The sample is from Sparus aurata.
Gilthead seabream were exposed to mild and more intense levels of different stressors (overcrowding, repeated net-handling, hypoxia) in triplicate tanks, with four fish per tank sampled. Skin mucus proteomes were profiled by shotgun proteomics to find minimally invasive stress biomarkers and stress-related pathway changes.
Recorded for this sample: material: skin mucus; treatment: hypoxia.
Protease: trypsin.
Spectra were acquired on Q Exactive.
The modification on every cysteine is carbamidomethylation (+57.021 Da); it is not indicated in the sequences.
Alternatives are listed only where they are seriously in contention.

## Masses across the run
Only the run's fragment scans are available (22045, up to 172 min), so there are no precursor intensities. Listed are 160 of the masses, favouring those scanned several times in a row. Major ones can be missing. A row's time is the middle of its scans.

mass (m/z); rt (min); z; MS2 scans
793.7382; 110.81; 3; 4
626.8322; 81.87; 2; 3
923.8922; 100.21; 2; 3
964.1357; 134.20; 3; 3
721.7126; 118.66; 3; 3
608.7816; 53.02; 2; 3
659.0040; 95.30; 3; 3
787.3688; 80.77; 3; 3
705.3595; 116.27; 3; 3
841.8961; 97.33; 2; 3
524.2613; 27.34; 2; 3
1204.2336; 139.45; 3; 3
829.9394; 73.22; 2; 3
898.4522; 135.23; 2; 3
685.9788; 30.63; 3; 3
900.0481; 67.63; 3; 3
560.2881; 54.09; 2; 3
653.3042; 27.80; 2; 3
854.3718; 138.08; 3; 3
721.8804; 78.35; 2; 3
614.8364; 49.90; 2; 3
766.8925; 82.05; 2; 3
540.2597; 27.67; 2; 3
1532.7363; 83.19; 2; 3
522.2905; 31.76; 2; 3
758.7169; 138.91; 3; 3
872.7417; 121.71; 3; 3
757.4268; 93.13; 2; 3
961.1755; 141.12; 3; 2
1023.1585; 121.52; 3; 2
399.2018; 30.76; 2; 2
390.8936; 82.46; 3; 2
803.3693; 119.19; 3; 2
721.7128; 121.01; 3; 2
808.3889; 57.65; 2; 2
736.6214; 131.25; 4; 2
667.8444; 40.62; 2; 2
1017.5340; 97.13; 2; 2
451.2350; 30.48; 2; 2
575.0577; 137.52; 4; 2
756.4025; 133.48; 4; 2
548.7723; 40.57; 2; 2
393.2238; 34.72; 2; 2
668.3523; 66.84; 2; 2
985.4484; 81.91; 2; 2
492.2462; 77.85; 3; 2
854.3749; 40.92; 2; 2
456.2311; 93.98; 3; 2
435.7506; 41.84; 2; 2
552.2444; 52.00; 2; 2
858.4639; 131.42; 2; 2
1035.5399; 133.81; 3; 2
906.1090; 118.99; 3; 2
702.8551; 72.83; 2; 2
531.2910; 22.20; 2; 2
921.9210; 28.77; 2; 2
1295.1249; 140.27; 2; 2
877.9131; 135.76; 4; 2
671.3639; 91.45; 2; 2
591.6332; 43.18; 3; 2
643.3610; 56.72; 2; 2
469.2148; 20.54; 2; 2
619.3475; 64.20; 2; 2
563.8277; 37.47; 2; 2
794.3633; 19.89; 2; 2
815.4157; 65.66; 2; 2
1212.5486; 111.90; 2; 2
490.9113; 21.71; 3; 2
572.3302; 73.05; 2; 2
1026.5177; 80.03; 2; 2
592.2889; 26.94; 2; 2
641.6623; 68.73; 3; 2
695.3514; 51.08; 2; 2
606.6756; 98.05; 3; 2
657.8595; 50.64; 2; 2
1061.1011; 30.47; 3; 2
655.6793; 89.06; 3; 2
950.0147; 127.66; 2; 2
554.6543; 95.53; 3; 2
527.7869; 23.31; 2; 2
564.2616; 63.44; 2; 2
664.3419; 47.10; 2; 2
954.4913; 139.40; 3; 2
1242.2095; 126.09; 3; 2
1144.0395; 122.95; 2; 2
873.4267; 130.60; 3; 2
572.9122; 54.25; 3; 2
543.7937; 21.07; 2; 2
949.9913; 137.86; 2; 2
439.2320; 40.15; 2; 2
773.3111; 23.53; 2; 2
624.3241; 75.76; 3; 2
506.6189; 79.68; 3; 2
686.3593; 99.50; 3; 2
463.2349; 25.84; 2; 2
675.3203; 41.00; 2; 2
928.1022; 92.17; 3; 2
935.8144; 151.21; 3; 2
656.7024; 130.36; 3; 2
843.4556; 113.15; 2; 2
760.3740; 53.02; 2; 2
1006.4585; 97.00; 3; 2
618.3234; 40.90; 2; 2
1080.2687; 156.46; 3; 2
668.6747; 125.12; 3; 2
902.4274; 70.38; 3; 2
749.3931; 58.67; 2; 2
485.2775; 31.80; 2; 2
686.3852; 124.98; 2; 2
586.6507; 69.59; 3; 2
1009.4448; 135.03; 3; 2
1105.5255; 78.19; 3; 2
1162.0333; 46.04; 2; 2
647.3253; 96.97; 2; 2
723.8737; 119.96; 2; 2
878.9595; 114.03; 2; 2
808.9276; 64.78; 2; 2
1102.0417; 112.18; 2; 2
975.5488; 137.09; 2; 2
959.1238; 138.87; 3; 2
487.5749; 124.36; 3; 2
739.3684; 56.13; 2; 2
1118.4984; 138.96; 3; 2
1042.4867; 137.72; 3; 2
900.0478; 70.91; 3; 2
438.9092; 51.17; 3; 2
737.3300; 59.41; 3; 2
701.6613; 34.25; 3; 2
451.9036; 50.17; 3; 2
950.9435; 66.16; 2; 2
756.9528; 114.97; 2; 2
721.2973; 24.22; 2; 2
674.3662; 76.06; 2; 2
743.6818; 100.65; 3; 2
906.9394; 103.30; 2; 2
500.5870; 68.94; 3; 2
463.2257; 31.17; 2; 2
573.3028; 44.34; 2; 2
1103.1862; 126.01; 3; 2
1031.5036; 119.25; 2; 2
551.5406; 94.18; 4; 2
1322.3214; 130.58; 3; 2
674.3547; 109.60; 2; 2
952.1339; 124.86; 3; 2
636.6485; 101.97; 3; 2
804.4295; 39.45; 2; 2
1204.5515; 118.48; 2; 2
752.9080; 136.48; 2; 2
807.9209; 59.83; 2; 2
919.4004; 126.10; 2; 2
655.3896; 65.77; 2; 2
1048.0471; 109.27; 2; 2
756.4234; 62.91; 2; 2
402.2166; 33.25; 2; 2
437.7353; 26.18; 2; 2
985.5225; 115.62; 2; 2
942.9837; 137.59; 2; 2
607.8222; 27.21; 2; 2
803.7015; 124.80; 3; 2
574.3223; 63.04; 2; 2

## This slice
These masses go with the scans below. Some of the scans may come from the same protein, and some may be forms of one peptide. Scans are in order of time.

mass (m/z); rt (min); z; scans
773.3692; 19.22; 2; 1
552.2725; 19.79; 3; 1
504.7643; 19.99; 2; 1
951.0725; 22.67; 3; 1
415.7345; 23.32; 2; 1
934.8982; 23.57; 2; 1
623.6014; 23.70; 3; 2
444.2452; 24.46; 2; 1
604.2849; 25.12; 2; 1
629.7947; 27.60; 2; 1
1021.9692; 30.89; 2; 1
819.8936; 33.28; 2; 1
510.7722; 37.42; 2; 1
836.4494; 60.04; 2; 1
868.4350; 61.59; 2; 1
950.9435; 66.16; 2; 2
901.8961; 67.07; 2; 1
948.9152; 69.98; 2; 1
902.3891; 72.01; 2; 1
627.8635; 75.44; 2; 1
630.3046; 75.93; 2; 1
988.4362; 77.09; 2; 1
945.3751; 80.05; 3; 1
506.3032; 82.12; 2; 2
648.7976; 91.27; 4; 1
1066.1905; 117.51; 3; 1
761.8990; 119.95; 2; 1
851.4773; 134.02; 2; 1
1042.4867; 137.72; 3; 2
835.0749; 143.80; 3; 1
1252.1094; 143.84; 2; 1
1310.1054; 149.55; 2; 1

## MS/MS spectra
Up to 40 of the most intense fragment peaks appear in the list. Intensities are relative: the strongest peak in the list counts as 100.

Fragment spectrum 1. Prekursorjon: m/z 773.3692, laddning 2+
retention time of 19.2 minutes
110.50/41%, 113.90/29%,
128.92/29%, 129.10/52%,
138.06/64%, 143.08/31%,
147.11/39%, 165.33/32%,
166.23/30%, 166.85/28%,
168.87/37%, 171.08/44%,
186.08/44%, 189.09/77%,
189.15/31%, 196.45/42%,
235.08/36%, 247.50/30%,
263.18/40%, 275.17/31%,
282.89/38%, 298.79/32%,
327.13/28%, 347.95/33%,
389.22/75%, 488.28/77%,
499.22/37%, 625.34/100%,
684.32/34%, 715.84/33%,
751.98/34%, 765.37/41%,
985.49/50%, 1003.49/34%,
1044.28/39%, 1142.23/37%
What it could be: {"TSEGSVNM[Oxidation]VHVNQK": "99%"}
Identified fragments:
625.34  y5
189.09  b2
488.28  y4
389.22  y3
129.10  y1-H2O
985.49  y8
171.08  b2-H2O
147.11  y1
275.17  y2

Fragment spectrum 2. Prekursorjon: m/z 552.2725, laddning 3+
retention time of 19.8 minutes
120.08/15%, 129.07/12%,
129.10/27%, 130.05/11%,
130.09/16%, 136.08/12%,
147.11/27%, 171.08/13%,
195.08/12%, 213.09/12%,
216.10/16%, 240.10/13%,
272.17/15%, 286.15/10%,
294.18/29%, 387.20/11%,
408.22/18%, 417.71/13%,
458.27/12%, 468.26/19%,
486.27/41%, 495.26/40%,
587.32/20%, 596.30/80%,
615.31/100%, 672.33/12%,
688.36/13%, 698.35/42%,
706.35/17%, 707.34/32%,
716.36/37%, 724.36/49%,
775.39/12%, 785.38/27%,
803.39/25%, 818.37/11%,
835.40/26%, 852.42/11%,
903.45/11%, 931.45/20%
What it could be: {"ERTVETSQQTSNFK": "99%"}
Identified fragments:
615.31  b5
596.30  y5
724.36  y6
698.35  b6-H2O
486.27  b4
495.26  y4
716.36  b6
707.34  y6-NH3
294.18  y2
129.10  y1-H2O
785.38  b7-H2O
147.11  y1
835.40  y7-NH3
803.39  b7
587.32  a5
931.45  b8
468.26  b4-H2O
408.22  y3
706.35  y6-H2O
216.10  internal SQ
130.09  y1-NH3
120.08  F immonium
688.36  a6
417.71  y7-H2O++
775.39  a7
458.27  a4
903.45  a8
387.20  b3
852.42  y7
286.15  b2

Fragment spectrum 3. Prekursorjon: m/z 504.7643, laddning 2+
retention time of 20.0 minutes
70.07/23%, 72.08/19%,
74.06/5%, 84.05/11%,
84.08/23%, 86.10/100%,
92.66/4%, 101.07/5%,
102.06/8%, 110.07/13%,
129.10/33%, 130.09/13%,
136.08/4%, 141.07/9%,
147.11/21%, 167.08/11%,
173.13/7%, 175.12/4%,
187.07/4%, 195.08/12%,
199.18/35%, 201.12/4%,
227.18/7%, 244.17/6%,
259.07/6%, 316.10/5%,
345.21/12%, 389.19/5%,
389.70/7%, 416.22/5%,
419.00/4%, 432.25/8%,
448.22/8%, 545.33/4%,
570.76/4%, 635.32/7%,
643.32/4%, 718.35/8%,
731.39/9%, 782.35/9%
What it could be: {"ILM[Oxidation]DNMKK": "95%"}
Identified fragments:
86.10  L/I immonium
199.18  a2
129.10  y1-H2O
84.08  K-NH3 immonium
147.11  y1
130.09  y1-NH3
782.35  y6
448.22  y7++
718.35  y6-CH4SO
227.18  b2
635.32  y5
416.22  y7-CH4SO++

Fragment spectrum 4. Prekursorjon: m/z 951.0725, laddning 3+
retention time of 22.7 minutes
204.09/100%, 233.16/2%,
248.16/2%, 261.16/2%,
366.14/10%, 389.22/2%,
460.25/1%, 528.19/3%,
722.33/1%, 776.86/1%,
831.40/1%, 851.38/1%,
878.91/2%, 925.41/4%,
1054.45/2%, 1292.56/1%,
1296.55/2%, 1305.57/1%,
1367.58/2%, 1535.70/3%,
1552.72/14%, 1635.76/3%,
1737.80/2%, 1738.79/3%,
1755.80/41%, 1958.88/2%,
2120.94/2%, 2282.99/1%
What it could be: {"LFQANQEGSTN[Glycan:HexNAc4Hex3]DTK": "90%"}
Identified fragments:
204.09  HexNAc oxonium
1755.80  Y1
1552.72  Y0
366.14  HexHexNAc oxonium
528.19  Hex2HexNAc oxonium
1958.88  Y2
248.16  y2
389.22  b3
261.16  b2
2120.94  Y3
233.16  a2
831.40  b7
1305.57  b12
460.25  b4
2282.99  Y4
776.86  Y0++
722.33  y7
851.38  y8
1292.56  y12

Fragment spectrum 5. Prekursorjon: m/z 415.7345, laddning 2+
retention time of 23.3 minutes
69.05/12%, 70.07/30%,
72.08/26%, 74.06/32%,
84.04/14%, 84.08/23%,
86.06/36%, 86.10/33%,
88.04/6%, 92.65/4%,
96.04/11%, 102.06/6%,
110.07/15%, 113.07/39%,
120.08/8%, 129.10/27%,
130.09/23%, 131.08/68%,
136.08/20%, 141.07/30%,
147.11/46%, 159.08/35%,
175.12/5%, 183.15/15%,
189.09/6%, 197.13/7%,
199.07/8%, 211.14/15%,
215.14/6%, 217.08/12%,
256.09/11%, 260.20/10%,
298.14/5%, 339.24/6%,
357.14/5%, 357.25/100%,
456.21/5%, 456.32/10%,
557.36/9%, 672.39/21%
What it could be: {"GTDTVPLK": "99%"}
Identified fragments:
357.25  y3
131.08  a2
147.11  y1
159.08  b2
86.10  L/I immonium
74.06  T immonium
70.07  P immonium
141.07  b2-H2O
129.10  y1-H2O
72.08  V immonium
130.09  y1-NH3
84.08  K-NH3 immonium
672.39  y6
211.14  internal PL
183.15  internal PL-CO
217.08  internal TD
256.09  b3-H2O
260.20  y2
456.32  y4
557.36  y5
199.07  internal TD-H2O
197.13  internal VP
189.09  internal TD-CO
339.24  y3-H2O
88.04  D immonium
456.21  b5-H2O
357.14  b4-H2O

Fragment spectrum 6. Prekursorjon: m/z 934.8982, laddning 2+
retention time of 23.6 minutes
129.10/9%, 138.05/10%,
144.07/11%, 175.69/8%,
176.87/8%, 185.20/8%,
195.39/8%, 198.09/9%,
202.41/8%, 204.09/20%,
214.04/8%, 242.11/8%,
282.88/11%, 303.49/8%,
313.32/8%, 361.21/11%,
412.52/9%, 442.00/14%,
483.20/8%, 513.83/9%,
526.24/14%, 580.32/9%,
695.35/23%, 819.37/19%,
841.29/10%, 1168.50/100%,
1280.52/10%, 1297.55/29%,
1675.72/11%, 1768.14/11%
What it could be: {"ACGPSVEPTCDDRYNK": "90%"}
Identified fragments:
1168.50  y9
1297.55  y10
695.35  y5
819.37  y14++
1280.52  y10-NH3
580.32  y4
129.10  y1-H2O
242.11  internal GPS

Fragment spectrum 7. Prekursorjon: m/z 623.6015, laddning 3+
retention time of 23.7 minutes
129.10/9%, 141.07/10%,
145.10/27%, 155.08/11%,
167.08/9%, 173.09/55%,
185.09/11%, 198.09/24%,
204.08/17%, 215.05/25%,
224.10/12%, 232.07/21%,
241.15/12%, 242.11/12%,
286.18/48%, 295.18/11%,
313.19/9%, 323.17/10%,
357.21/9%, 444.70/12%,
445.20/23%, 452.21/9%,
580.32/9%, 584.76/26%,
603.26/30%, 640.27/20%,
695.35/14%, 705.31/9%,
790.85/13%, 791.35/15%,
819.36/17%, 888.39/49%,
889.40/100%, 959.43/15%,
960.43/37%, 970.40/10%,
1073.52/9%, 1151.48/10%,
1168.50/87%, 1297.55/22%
Same neutral mass as scan 6, at another charge and at about the same time. Recurring here: that scan's y4, y5, y9, y10 and y14++.
What it could be: {"ACGPSVEPTCDDRYNK": "90%"}
Identified fragments:
1168.50  y9
584.76  y9++
1297.55  y10
232.07  b2
640.27  y10-H2O++
819.36  y14++
204.08  a2
695.35  y5
790.85  y13++
242.11  internal GPS
224.10  internal GPS-H2O
1151.48  y9-NH3
970.40  y7
580.32  y4
129.10  y1-H2O
Probable second peptide in the scan: TAIAPSTPDDEK [z=2] - b2 173.09, b3 286.18, b4 357.21, y5 603.26, y7 791.35, y8 888.39, y9 959.43

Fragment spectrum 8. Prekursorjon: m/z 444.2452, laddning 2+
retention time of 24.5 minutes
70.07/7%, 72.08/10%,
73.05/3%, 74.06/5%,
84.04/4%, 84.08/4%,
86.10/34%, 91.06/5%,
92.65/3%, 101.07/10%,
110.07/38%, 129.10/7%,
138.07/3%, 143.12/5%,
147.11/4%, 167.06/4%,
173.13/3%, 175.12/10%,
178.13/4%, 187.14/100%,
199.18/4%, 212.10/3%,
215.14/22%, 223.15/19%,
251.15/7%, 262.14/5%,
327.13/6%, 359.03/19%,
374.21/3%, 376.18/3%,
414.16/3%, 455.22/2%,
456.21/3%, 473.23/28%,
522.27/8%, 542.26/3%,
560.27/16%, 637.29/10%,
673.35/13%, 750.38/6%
What it could be: {"TLISPNDK": "99%"}
Identified fragments:
187.14  a2
86.10  L/I immonium
473.23  y4
215.14  b2
560.27  y5
673.35  y6
70.07  P immonium
129.10  y1-H2O
327.13  internal PND
262.14  y2
74.06  a1
84.08  K-NH3 immonium
147.11  y1
212.10  internal PN
456.21  y4-NH3
542.26  y5-H2O
376.18  y3
414.16  internal SPND
455.22  y4-H2O

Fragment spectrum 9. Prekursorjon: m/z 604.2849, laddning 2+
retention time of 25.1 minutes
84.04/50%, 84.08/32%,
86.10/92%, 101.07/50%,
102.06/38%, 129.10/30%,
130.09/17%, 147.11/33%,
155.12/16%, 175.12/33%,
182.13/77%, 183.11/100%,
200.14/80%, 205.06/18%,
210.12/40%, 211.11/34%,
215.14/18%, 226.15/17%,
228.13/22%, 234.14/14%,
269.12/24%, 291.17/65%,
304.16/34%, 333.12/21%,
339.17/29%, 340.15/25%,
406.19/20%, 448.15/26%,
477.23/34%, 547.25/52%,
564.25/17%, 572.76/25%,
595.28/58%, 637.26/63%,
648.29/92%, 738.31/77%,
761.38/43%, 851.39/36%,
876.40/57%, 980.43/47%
What it could be: {"QVELTCADGSK": "99%"}
Identified fragments:
86.10  L/I immonium
200.14  a2
738.31  y7
291.17  y3
637.26  y6
595.28  p-H2O++
84.04  E-H2O immonium
101.07  a1
980.43  y9
210.12  b2-H2O
102.06  E immonium
851.39  y8
211.11  b2-NH3
477.23  y5
147.11  y1
84.08  K-NH3 immonium
129.10  y1-H2O
339.17  b3-H2O
340.15  b3-NH3
228.13  b2
406.19  y4
215.14  internal LT
130.09  y1-NH3
234.14  y2
Probable second peptide in the scan: M[Oxidation]GQDLTNEER [z=2] - y1 175.12, b2 205.06, y2 304.16, b3 333.12, b4 448.15, y4 547.25, y5 648.29, y6 761.38, y7 876.40

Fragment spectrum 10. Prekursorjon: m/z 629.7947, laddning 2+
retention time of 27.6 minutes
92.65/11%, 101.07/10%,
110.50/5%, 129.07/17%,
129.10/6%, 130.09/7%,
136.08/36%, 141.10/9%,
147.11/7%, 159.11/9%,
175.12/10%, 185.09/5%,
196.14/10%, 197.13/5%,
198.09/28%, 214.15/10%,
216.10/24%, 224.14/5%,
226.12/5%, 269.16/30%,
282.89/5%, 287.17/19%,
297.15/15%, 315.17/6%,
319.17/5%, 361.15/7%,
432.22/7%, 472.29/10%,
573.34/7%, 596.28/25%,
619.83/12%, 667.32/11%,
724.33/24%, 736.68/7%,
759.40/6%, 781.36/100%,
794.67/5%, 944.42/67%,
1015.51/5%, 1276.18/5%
What it could be: {"AGSVYGGAGGYGSR": "99%"}
Identified fragments:
781.36  y9
944.42  y10
136.08  Y immonium
198.09  b3-H2O
596.28  y6
216.10  b3
724.33  y8
287.17  a4
129.07  b2
297.15  b4-H2O
667.32  y7
101.07  a2
175.12  y1
315.17  b4
319.17  y3

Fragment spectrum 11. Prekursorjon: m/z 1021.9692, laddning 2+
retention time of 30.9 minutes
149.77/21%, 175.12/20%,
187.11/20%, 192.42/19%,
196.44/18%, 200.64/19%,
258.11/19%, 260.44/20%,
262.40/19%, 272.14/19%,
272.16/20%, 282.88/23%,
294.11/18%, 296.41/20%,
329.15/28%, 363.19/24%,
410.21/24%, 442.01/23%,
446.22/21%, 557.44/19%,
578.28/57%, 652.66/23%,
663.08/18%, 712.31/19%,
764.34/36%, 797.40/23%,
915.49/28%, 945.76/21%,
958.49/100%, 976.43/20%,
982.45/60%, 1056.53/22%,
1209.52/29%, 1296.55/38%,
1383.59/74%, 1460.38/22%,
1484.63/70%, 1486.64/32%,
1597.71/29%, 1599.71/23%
What it could be: no reliable match

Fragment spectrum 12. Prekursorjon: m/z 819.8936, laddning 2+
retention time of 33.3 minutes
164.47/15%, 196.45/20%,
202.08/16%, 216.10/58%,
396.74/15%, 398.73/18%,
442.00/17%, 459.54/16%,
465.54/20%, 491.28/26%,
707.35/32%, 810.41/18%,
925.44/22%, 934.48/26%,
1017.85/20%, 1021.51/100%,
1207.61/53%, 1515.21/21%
What it could be: {"TNSESVSNLSETGSVK": "90%"}
Identified fragments:
1021.51  y10
216.10  b2
1207.61  y12
707.35  y7
934.48  y9
491.28  y5
202.08  internal NS

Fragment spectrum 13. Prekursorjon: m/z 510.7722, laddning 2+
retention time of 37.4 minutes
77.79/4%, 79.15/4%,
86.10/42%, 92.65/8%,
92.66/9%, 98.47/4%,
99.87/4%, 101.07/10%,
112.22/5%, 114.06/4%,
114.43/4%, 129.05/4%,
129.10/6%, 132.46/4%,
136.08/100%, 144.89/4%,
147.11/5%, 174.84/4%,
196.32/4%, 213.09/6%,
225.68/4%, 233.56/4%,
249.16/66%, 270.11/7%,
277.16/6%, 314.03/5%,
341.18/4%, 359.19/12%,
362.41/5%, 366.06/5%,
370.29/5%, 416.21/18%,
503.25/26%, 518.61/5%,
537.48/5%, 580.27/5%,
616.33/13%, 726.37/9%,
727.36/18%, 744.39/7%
What it could be: {"YIQLSGPDK": "99%"}
Identified fragments:
136.08  Y immonium
249.16  a2
86.10  L/I immonium
503.25  y5
727.36  y7-NH3
416.21  y4
616.33  y6
359.19  y3
101.07  Q immonium
726.37  y7-H2O
270.11  internal GPD
744.39  y7
213.09  internal PD
129.10  y1-H2O
277.16  b2
147.11  y1
341.18  y3-H2O

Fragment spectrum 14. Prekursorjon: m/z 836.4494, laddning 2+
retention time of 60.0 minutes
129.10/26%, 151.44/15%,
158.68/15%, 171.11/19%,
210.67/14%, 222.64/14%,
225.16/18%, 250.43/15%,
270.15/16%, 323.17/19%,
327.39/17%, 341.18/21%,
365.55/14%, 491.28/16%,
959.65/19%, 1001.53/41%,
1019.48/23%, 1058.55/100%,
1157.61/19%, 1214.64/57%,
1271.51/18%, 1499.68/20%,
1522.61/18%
What it could be: {"AVTSVGVGPANEVSGSIK": "90%"}
Identified fragments:
1058.55  y11
1214.64  y13
1001.53  y10
129.10  y1-H2O
341.18  b4-H2O
171.11  b2
1157.61  y12
491.28  y5

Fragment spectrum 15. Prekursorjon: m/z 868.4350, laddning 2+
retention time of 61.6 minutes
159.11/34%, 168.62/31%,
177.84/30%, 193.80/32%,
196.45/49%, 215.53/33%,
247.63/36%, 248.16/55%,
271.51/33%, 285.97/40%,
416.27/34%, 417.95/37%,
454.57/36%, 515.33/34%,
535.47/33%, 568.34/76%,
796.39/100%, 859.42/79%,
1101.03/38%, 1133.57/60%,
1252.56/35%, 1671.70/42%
What it could be: {"VSSDTLSHIYTFHTK": "60%"}
Identified fragments:
796.39  y6
859.42  p-H2O++
1133.57  y9
248.16  y2
159.11  a2

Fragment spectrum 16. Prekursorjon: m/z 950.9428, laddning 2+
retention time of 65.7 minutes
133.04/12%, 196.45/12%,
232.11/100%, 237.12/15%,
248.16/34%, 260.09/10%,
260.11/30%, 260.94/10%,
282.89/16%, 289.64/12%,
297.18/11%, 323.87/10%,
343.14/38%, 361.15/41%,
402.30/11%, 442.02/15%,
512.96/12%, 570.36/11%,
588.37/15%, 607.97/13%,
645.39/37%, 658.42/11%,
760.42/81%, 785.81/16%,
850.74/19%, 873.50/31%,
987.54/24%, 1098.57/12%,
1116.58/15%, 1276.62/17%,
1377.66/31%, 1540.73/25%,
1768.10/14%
What it could be: {"CVTYTCENIN[Deamidated]GQLVTK": "99%"}
Identified fragments:
232.11  a2
760.42  y7
361.15  b3
343.14  b3-H2O
645.39  y6
248.16  y2
873.50  y8
1377.66  y12
260.11  b2
1540.73  y13
987.54  y9
1276.62  y11
1116.58  y10
588.37  y5
1098.57  y10-H2O
133.04  a1
570.36  y5-H2O

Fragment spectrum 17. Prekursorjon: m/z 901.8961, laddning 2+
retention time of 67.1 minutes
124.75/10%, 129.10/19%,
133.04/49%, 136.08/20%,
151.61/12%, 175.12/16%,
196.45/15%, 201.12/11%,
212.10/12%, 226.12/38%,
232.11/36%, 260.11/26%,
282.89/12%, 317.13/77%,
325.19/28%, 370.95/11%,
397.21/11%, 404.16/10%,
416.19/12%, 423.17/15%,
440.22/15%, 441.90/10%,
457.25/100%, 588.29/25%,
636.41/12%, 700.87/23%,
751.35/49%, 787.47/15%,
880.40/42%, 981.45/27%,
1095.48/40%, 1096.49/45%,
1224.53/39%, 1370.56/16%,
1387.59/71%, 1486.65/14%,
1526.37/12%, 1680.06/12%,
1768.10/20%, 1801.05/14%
What it could be: {"GVCVYENTEYMPNAR": "99%"}
Identified fragments:
457.25  y4
317.13  b3
1387.59  y11
133.04  C(cam) immonium
751.35  y6
1096.49  y9 M+1
880.40  y7
1095.48  y9
1224.53  y10
232.11  internal VC-CO
981.45  y8
260.11  internal VC
588.29  y5
136.08  Y immonium
129.10  a2
175.12  y1
1370.56  y11-NH3
440.22  y4-NH3
423.17  internal CVY
1486.65  y12
416.19  b4
212.10  internal PN

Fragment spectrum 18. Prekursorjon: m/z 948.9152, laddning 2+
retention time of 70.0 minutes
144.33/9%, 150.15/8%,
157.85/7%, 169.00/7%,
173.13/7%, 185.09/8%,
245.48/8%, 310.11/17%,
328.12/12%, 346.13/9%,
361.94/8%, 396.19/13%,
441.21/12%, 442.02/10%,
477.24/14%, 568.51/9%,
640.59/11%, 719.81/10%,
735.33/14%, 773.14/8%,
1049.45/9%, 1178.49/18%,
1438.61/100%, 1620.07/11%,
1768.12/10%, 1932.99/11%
What it could be: {"GNSSLPYEDAQEESGWK": "90%"}
Identified fragments:
1438.61  y12
1178.49  y10
477.24  y4
735.33  y6
441.21  b5-H2O
328.12  b4-H2O
719.81  y12++
1049.45  y9
346.13  b4

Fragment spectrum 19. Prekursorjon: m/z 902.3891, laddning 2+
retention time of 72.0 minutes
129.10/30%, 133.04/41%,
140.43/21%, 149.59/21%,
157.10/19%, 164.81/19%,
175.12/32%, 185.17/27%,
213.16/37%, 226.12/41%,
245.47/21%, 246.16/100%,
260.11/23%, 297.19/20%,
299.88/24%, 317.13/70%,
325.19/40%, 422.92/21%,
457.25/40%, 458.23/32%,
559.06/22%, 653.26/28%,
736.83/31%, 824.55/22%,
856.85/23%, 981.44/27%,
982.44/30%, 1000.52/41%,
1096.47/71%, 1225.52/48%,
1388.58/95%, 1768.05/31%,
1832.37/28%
Against scan 17, the neutral mass is about 0.99 Da heavier. Shared peaks include that scan's b3 and y1. Moved by the same mass: scan 17's y4 to 458.23, y8 to 982.44, y9 to 1096.47, y10 to 1225.52, y11 to 1388.58.
What it could be: {"GVCVYENTEYMPN[Deamidated]AR": "60%", "GVCVYEN[Deamidated]TEYMPNAR": "35%"}
Identified fragments under the best match:
246.16  y2
1388.58  y11
1096.47  y9
317.13  b3
1225.52  y10
133.04  C(cam) immonium
175.12  y1
458.23  y4
129.10  a2
982.44  y8
260.11  internal VC
157.10  b2

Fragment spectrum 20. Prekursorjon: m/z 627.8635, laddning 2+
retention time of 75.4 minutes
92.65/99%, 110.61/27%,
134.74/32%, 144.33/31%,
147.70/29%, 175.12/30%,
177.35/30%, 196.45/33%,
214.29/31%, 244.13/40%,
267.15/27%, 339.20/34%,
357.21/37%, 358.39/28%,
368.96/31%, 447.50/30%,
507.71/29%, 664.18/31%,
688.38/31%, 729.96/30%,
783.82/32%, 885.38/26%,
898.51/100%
What it could be: {"DKLPIPPAFTR": "90%"}
Identified fragments:
898.51  y8
244.13  b2
357.21  b3
339.20  b3-H2O
688.38  y6
175.12  y1

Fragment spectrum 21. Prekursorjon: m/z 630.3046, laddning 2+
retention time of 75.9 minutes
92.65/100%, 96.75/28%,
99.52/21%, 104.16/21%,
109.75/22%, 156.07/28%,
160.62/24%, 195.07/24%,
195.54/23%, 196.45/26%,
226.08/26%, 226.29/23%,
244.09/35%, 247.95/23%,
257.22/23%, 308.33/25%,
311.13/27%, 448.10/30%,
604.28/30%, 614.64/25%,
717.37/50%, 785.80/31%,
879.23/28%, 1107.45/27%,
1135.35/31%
What it could be: {"ENADIIENWR": "90%"}
Identified fragments:
717.37  y5
244.09  b2
604.28  y4
226.08  b2-H2O

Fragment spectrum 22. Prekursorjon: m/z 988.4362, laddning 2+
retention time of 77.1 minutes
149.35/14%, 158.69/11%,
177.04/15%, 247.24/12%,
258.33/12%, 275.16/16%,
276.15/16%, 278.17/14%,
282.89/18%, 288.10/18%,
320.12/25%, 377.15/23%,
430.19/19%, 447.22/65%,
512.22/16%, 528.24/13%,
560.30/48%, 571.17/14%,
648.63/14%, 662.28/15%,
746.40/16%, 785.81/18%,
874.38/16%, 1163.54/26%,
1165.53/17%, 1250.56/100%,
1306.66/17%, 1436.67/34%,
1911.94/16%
What it could be: {"ASMSYSVSGMDNSVIGNEK": "90%"}
Identified fragments:
1250.56  y12
447.22  y4
560.30  y5
1436.67  y14
1163.54  y11
377.15  b4
430.19  y4-NH3
746.40  y7
276.15  y2

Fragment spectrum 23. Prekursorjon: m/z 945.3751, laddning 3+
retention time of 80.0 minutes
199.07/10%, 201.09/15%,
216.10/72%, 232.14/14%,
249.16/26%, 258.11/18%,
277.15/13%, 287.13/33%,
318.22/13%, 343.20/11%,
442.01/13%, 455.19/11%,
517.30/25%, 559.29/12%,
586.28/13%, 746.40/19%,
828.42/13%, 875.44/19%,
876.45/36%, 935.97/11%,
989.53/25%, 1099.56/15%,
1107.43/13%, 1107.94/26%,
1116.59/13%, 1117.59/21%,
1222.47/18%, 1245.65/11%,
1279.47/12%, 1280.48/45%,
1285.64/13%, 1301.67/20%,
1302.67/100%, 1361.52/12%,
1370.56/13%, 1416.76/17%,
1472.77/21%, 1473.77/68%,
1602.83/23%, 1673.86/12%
What it could be: {"IYDNDGCCFRYECECTCSLVGR": "60%"}
Identified fragments:
249.16  a2
1107.94  y17++ M+1
232.14  y2
1107.43  y17++
277.15  b2
1370.56  y11
1279.47  y20++
Probable second peptide in the scan: SQAEGLGQQLETQAEGIK [z=2] - b2 216.10, b3 287.13, y5 517.30, b6 586.28, y7 746.40, y8 875.44, y10 1116.59, y12 1301.67

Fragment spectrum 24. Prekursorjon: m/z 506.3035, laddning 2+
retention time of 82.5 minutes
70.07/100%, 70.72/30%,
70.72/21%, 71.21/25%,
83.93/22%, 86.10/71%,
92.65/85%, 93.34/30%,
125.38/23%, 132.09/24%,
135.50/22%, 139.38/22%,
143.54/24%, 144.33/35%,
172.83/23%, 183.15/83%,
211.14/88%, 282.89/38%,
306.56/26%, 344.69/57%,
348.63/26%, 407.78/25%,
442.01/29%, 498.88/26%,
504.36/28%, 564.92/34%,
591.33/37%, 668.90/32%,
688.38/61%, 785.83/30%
What it could be: {"LPIPPAFTR": "90%"}
Identified fragments:
70.07  P immonium
211.14  b2
183.15  a2
86.10  L/I immonium
688.38  y6
344.69  y6++
591.33  y5

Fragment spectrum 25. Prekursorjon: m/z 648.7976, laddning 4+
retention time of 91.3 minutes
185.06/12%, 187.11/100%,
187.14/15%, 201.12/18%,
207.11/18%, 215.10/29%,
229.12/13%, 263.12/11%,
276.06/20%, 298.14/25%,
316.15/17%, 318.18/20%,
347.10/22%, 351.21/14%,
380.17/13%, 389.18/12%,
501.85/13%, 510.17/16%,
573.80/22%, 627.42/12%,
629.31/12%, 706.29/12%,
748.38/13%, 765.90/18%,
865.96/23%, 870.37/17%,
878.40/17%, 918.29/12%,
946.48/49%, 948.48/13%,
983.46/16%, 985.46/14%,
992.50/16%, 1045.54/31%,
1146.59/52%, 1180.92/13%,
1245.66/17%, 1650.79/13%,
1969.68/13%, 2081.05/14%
What it could be: {"YACDLTLDSDTAHHMLTLSEGNK": "90%"}
Identified fragments:
318.18  y3
207.11  a2
878.40  y16++
992.50  y9
510.17  b4
985.46  y18++
748.38  y7
706.29  b6-H2O

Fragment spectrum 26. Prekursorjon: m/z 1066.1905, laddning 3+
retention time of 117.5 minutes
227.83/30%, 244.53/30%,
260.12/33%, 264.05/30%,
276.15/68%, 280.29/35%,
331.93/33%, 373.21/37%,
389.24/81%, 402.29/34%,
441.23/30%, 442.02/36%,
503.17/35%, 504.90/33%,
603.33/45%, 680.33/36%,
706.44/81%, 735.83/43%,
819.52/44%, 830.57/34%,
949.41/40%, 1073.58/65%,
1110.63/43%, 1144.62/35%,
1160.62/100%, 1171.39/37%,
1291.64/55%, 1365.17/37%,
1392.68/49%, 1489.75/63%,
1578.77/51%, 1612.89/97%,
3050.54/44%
What it could be: {"YNATTHFNQLSVIEGETMSTQQIDVIEK": "90%"}
Identified fragments:
1160.62  y10
389.24  y3
276.15  y2
1073.58  y9
1489.75  b13
1291.64  y11
1578.77  y14
1392.68  y12
603.33  y5
949.41  b8
1365.17  y24-H2O++
680.33  b12-NH3++

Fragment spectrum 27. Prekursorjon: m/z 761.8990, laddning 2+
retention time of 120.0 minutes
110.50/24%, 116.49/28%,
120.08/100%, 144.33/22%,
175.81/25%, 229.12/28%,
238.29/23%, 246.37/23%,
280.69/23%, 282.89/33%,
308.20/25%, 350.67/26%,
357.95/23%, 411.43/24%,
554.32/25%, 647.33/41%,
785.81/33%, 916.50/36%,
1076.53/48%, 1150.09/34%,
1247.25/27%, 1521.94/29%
What it could be: {"VSFLCGLVEVGGSAK": "60%"}
Identified fragments:
120.08  F immonium
1076.53  y11
647.33  y7
916.50  y10

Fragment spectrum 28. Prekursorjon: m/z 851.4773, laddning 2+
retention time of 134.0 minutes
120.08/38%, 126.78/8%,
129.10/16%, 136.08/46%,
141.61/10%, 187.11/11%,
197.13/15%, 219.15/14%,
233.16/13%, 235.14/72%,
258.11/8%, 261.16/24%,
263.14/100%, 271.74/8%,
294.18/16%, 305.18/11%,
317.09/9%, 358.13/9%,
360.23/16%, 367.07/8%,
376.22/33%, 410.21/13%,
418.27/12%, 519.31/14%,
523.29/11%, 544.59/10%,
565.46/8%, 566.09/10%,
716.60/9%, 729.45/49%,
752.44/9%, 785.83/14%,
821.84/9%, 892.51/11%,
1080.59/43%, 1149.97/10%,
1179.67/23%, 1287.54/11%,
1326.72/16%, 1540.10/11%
What it could be: {"YVLFVTSYPLTITGK": "99%"}
Identified fragments:
263.14  b2
235.14  a2
729.45  y7
136.08  Y immonium
1080.59  y10
120.08  F immonium
376.22  b3
261.16  internal LF
1179.67  y11
129.10  y1-H2O
360.23  internal VLF
1326.72  y12
519.31  y5
233.16  internal LF-CO
418.27  y4
187.11  y2-NH3
892.51  y8
305.18  y3
523.29  b4

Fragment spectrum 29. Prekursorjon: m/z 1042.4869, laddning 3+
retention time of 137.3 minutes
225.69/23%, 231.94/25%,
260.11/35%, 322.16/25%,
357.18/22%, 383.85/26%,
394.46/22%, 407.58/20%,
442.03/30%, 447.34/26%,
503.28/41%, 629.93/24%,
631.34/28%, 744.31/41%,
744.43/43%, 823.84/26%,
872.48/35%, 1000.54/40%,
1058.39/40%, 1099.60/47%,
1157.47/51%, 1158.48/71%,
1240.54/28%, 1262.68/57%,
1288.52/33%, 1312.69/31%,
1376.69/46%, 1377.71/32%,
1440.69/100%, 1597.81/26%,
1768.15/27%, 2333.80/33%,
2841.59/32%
What it could be: {"QPGMFHFDDVMQAGSSQYVQQLQDLQK": "90%"}
Identified fragments:
1158.48  b10-NH3 M+1
1262.68  y10
1157.47  b10-NH3
1099.60  y9
744.43  y6
503.28  y4
744.31  b13-NH3++
1000.54  y8
1058.39  b9-NH3
872.48  y7
1288.52  b11-NH3
631.34  y5
357.18  internal LQD

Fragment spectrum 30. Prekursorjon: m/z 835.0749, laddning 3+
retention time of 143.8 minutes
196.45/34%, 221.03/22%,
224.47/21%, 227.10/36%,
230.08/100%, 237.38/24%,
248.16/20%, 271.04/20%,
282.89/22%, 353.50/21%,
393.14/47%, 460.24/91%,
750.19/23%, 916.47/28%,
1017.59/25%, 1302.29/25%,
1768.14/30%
What it could be: {"DNYVPEISALDQELIEVDPDTK": "60%"}
Identified fragments:
230.08  b2
460.24  y4
393.14  b3
227.10  internal PE
916.47  y8
248.16  y2

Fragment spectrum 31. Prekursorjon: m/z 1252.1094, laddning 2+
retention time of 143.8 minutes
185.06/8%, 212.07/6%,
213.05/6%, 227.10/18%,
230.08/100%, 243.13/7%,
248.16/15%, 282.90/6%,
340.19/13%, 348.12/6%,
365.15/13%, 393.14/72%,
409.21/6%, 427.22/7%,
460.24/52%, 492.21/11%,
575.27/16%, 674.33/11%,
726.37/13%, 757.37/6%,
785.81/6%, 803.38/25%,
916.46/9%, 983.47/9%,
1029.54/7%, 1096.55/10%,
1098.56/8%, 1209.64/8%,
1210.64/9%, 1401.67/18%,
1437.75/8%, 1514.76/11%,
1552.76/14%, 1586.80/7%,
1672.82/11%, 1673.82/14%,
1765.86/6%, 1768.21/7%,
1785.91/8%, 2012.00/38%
What it could be: {"DNYVPEISALDQELIEVDPDTK": "99%"}
Identified fragments:
230.08  b2
393.14  b3
460.24  y4
2012.00  y18
803.38  y7
227.10  internal PE
1401.67  y12
575.27  y5
248.16  y2
1673.82  y15 M+1
340.19  internal PEI
365.15  a3
492.21  b4
1514.76  y13
1672.82  y15
674.33  y6
916.46  y8
1785.91  y16
1029.54  y9
427.22  internal PEIS
243.13  internal EI
213.05  b2-NH3
212.07  b2-H2O

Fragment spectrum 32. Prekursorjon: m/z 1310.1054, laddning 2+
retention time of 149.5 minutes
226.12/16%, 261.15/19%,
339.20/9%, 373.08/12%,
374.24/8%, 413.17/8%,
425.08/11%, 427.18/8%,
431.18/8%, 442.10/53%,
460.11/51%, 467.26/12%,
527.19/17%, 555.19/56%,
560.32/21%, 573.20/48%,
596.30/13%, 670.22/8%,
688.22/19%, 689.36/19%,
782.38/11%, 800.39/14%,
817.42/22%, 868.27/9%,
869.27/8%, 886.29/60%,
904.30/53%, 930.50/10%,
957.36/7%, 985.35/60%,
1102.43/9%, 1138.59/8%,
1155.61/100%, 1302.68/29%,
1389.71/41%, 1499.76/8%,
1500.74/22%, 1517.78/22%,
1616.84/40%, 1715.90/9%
What it could be: {"CN[Ammonia-loss]DSLDDTVVQSFPQIQEWLNK": "75%"}
Identified fragments:
1155.61  y9
985.35  b9-H2O
886.29  b8-H2O
555.19  b5-H2O
904.30  b8
442.10  b4-H2O
460.11  b4
573.20  b5
1389.71  y11
1616.84  y13
1302.68  y10
817.42  y6
1500.74  y12-NH3
1517.78  y12
560.32  y4
688.22  b6
261.15  y2
689.36  y5
226.12  internal PQ
800.39  y6-NH3
596.30  internal PQIQE
467.26  internal PQIQ
373.08  b3
782.38  internal PQIQEW
930.50  y7
1102.43  b10
339.20  internal PQI
1715.90  y14
1138.59  y9-NH3
413.17  internal N[Ammonia-loss]DSL
1499.76  y12-H2O
431.18  internal DSLD
670.22  b6-H2O
374.24  y3

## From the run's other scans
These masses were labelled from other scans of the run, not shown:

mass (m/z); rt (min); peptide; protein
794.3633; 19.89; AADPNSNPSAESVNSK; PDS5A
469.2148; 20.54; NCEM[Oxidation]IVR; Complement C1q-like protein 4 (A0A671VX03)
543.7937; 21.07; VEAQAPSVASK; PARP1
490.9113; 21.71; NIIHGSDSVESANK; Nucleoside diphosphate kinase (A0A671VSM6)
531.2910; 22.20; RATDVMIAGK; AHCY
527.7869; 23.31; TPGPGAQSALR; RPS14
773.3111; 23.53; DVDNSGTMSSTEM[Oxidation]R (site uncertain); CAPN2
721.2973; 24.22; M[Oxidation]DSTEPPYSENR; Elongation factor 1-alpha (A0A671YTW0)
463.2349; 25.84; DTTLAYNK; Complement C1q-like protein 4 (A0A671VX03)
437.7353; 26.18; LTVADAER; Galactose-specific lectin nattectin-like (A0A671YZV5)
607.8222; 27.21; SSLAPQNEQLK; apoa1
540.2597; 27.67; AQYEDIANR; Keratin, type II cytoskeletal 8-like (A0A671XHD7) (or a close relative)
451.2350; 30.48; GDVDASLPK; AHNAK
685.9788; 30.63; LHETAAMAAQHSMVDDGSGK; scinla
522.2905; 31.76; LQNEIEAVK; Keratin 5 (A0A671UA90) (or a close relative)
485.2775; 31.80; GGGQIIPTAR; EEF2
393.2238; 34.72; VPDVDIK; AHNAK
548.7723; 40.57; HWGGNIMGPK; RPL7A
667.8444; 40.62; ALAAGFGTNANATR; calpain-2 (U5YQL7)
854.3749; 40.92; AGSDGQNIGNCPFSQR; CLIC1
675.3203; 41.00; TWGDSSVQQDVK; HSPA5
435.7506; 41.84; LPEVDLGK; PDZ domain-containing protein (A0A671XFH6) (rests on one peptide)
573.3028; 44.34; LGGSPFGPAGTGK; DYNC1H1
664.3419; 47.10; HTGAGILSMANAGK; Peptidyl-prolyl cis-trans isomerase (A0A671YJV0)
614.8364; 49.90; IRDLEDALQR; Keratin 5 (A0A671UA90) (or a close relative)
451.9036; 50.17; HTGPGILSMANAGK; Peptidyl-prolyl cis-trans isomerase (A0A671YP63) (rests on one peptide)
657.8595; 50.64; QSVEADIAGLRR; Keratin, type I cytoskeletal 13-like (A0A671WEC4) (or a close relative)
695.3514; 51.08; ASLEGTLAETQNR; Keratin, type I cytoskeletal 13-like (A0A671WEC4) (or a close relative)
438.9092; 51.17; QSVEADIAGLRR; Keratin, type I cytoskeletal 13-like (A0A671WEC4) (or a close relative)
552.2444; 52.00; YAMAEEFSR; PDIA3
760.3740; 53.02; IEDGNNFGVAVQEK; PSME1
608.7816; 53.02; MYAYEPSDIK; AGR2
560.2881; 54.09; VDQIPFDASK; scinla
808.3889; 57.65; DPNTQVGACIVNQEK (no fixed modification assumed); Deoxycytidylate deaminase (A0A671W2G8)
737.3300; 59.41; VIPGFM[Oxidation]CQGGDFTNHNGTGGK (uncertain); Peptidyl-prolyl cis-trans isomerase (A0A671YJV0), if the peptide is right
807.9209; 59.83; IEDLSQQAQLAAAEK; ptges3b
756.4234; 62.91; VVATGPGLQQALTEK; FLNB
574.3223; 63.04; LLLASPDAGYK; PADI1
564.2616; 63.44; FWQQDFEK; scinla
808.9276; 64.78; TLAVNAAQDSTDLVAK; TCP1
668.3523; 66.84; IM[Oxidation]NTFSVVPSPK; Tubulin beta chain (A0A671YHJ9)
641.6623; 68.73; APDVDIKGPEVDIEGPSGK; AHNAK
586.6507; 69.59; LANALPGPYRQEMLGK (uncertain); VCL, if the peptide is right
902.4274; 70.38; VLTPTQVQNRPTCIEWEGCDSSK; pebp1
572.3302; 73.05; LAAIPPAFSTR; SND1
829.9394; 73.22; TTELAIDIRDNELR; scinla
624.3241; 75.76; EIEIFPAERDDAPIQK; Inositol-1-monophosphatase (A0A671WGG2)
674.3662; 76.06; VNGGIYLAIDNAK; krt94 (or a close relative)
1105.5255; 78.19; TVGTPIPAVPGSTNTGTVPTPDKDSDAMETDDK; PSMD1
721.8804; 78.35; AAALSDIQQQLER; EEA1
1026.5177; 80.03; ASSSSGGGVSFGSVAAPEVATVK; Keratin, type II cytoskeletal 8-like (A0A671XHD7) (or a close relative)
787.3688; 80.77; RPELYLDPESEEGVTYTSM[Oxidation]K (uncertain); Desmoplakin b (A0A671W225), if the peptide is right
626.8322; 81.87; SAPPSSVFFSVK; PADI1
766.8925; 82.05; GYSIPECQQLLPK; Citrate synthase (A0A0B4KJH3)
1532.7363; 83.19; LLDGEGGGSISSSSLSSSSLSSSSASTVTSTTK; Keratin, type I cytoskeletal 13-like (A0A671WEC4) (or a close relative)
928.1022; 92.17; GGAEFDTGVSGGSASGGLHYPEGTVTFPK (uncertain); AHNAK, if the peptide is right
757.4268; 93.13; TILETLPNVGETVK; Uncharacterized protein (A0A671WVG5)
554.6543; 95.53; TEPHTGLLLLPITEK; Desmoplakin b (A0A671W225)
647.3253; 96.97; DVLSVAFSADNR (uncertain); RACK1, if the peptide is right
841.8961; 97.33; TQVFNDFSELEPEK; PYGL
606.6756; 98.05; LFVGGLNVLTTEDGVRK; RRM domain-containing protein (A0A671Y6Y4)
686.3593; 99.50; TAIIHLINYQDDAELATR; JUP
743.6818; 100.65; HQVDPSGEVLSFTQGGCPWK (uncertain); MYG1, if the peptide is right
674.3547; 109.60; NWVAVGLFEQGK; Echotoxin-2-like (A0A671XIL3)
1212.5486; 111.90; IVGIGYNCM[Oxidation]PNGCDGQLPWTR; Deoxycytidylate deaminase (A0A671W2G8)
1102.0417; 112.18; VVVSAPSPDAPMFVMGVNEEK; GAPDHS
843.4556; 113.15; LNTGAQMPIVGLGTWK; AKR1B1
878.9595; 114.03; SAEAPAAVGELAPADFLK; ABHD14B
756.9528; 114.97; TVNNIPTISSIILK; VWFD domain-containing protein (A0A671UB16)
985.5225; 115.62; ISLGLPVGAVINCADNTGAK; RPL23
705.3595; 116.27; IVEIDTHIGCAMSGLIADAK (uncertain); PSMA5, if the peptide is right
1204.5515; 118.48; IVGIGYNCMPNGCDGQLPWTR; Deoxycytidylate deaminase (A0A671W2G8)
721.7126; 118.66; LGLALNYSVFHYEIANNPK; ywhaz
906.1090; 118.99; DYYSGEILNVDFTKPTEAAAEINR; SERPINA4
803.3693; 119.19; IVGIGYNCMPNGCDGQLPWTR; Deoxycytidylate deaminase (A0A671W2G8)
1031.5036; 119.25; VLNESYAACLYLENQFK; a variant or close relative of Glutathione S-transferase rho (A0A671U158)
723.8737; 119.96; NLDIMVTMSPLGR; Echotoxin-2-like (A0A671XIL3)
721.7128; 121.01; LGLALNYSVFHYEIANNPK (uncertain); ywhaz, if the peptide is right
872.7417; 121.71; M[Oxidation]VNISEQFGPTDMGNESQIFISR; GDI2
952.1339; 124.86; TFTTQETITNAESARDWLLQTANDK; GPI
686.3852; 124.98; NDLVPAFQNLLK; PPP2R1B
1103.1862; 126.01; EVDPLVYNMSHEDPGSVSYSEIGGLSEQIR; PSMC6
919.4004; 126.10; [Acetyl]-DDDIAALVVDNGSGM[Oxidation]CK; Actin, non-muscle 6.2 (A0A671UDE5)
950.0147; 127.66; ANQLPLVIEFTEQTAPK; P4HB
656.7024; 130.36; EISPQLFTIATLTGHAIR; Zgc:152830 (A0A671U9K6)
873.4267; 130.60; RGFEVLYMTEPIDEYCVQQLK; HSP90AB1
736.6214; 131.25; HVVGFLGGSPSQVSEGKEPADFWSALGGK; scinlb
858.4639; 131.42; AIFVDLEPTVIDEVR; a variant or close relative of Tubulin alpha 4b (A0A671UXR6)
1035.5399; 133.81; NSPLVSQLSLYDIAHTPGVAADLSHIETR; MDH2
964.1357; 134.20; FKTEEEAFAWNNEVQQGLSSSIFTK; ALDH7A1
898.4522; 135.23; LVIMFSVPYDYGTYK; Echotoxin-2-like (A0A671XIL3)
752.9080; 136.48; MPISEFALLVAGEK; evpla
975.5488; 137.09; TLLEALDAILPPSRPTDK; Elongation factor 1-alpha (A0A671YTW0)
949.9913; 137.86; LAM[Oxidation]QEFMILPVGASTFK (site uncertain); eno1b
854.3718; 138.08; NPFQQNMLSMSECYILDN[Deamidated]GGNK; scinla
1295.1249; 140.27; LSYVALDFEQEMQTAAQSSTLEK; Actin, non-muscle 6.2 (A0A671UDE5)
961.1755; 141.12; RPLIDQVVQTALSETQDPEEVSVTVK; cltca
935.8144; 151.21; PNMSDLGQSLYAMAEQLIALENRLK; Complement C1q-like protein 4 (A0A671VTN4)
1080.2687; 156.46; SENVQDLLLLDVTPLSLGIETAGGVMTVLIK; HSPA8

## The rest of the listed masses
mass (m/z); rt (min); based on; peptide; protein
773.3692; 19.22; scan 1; TSEGSVNM[Oxidation]VHVNQK; Uncharacterized protein (A0A671UBK6)
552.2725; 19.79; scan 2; ERTVETSQQTSNFK; B30.2/SPRY domain-containing protein (A0A671Y2X0)
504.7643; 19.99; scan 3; ILM[Oxidation]DNMKK; AGR2
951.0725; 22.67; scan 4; LFQANQEGSTN[Glycan:HexNAc4Hex3]DTK; Uncharacterized protein (A0A671UBK6)
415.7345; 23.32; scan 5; GTDTVPLK; B30.2/SPRY domain-containing protein (A0A671Y2X0)
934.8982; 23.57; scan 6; ACGPSVEPTCDDRYNK; Uncharacterized protein (A0A671UBK6)
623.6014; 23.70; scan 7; ACGPSVEPTCDDRYNK; Uncharacterized protein (A0A671UBK6)
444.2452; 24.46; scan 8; TLISPNDK; Uncharacterized protein (A0A671UBK6)
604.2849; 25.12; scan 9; QVELTCADGSK; Uncharacterized protein (A0A671UBK6)
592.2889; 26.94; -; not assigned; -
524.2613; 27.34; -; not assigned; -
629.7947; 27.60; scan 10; AGSVYGGAGGYGSR; Keratin, type I cytoskeletal 13-like (A0A671WD09) (or a close relative)
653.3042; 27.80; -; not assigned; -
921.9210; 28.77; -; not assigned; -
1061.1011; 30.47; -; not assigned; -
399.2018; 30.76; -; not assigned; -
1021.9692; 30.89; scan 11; not assigned; -
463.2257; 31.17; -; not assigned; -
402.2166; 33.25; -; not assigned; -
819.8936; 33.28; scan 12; TNSESVSNLSETGSVK; CLIP1
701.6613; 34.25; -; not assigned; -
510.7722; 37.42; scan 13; YIQLSGPDK; B30.2/SPRY domain-containing protein (A0A671Y2X0)
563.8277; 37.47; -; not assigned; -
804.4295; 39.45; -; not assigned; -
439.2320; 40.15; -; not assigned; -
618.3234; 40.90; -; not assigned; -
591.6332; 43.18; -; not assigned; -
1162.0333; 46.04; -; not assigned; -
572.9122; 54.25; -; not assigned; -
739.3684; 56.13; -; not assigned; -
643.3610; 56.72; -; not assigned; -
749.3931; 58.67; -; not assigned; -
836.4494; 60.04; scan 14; AVTSVGVGPANEVSGSIK; NACHT domain-containing protein (A0A671WF72)
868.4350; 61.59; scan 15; VSSDTLSHIYTFHTK (uncertain); B30.2/SPRY domain-containing protein (A0A671Y2X0), if the peptide is right
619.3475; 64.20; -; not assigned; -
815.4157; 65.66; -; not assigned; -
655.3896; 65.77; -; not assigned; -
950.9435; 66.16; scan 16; CVTYTCENIN[Deamidated]GQLVTK; Uncharacterized protein (A0A671UBK6)
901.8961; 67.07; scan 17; GVCVYENTEYMPNAR; Uncharacterized protein (A0A671UBK6)
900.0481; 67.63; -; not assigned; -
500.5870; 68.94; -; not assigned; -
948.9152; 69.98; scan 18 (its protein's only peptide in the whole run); GNSSLPYEDAQEESGWK; tm9sf5 (rests on one peptide)
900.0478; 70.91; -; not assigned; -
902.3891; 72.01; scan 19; GVCVYENTEYMPN[Deamidated]AR (site uncertain); Uncharacterized protein (A0A671UBK6)
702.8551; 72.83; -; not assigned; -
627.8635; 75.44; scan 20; DKLPIPPAFTR; B30.2/SPRY domain-containing protein (A0A671Y2X0)
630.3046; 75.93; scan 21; ENADIIENWR; CLIP1
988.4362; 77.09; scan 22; ASMSYSVSGMDNSVIGNEK; Keratin, type I cytoskeletal 13-like (A0A671WD09) (or a close relative)
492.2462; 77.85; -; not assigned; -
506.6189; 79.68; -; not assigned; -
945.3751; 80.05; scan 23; IYDNDGCCFRYECECTCSLVGR (uncertain); Uncharacterized protein (A0A671UBK6), if the peptide is right
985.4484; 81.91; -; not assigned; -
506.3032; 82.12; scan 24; LPIPPAFTR; B30.2/SPRY domain-containing protein (A0A671Y2X0)
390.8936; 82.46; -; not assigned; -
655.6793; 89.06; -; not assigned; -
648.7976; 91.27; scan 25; YACDLTLDSDTAHHMLTLSEGNK; B30.2/SPRY domain-containing protein (A0A671Y2X0)
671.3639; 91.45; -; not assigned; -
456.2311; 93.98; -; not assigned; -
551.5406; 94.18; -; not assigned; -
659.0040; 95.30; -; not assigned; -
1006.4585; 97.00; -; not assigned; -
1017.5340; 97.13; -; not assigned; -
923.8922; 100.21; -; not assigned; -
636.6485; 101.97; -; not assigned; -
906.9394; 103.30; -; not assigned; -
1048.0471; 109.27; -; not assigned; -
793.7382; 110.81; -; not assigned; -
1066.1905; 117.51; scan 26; YNATTHFNQLSVIEGETMSTQQIDVIEK; B30.2/SPRY domain-containing protein (A0A671Y2X0)
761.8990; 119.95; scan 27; VSFLCGLVEVGGSAK (uncertain); B30.2/SPRY domain-containing protein (A0A671Y2X0), if the peptide is right
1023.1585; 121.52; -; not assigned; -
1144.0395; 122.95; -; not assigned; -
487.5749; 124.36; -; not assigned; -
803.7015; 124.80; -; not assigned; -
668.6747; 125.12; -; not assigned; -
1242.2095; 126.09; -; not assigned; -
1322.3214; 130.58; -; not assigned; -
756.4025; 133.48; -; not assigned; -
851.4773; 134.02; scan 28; YVLFVTSYPLTITGK; ACSF2
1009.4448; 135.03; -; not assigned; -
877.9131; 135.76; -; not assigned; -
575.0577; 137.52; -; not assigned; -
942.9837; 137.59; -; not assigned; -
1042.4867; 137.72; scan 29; QPGMFHFDDVMQAGSSQYVQQLQDLQK; ACSF2
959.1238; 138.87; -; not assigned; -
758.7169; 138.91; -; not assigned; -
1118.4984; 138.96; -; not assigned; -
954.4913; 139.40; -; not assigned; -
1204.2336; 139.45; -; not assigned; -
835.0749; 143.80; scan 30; DNYVPEISALDQELIEVDPDTK (uncertain); a variant or close relative of RPS17, if the peptide is right
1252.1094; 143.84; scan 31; DNYVPEISALDQELIEVDPDTK; a variant or close relative of RPS17
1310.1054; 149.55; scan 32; CN[Ammonia-loss]DSLDDTVVQSFPQIQEWLNK (uncertain); B30.2/SPRY domain-containing protein (A0A671Y2X0), if the peptide is right

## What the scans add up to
- Scans 1, 4, 6, 7, 8, 9, 16, 17 and 19: 7 peptides of Uncharacterized protein (A0A671UBK6). These scans cover residues 214-227, 422-451, 577-591, 883-906 and 999-1009 of its 1041 residues. Scan 23 may belong here too.
- Scans 2, 5, 13, 20, 24, 25 and 26: 7 peptides of B30.2/SPRY domain-containing protein (LOC115570627, A0A671Y2X0). These scans cover residues 42-55, 109-136, 239-246, 515-537, 613-621 and 631-641 of its 702 residues. Scans 15, 27 and 32 may belong here too.
- Scans 10 and 22: 2 peptides of Keratin, type I cytoskeletal 13-like (LOC115575999, A0A671WD09). These scans cover residues 36-49 and 69-87 of its 444 residues.
- Scans 12 and 21: 2 peptides of CAP-Gly domain containing linker protein 1 (CLIP1, A0A671VVG4). These scans cover residues 187-202 and 595-604 of its 2240 residues.
- Scans 28 and 29: 2 peptides of Medium-chain acyl-CoA ligase ACSF2, mitochondrial (ACSF2, A0A671YHJ5). These scans cover residues 220-246 and 579-593 of its 613 residues.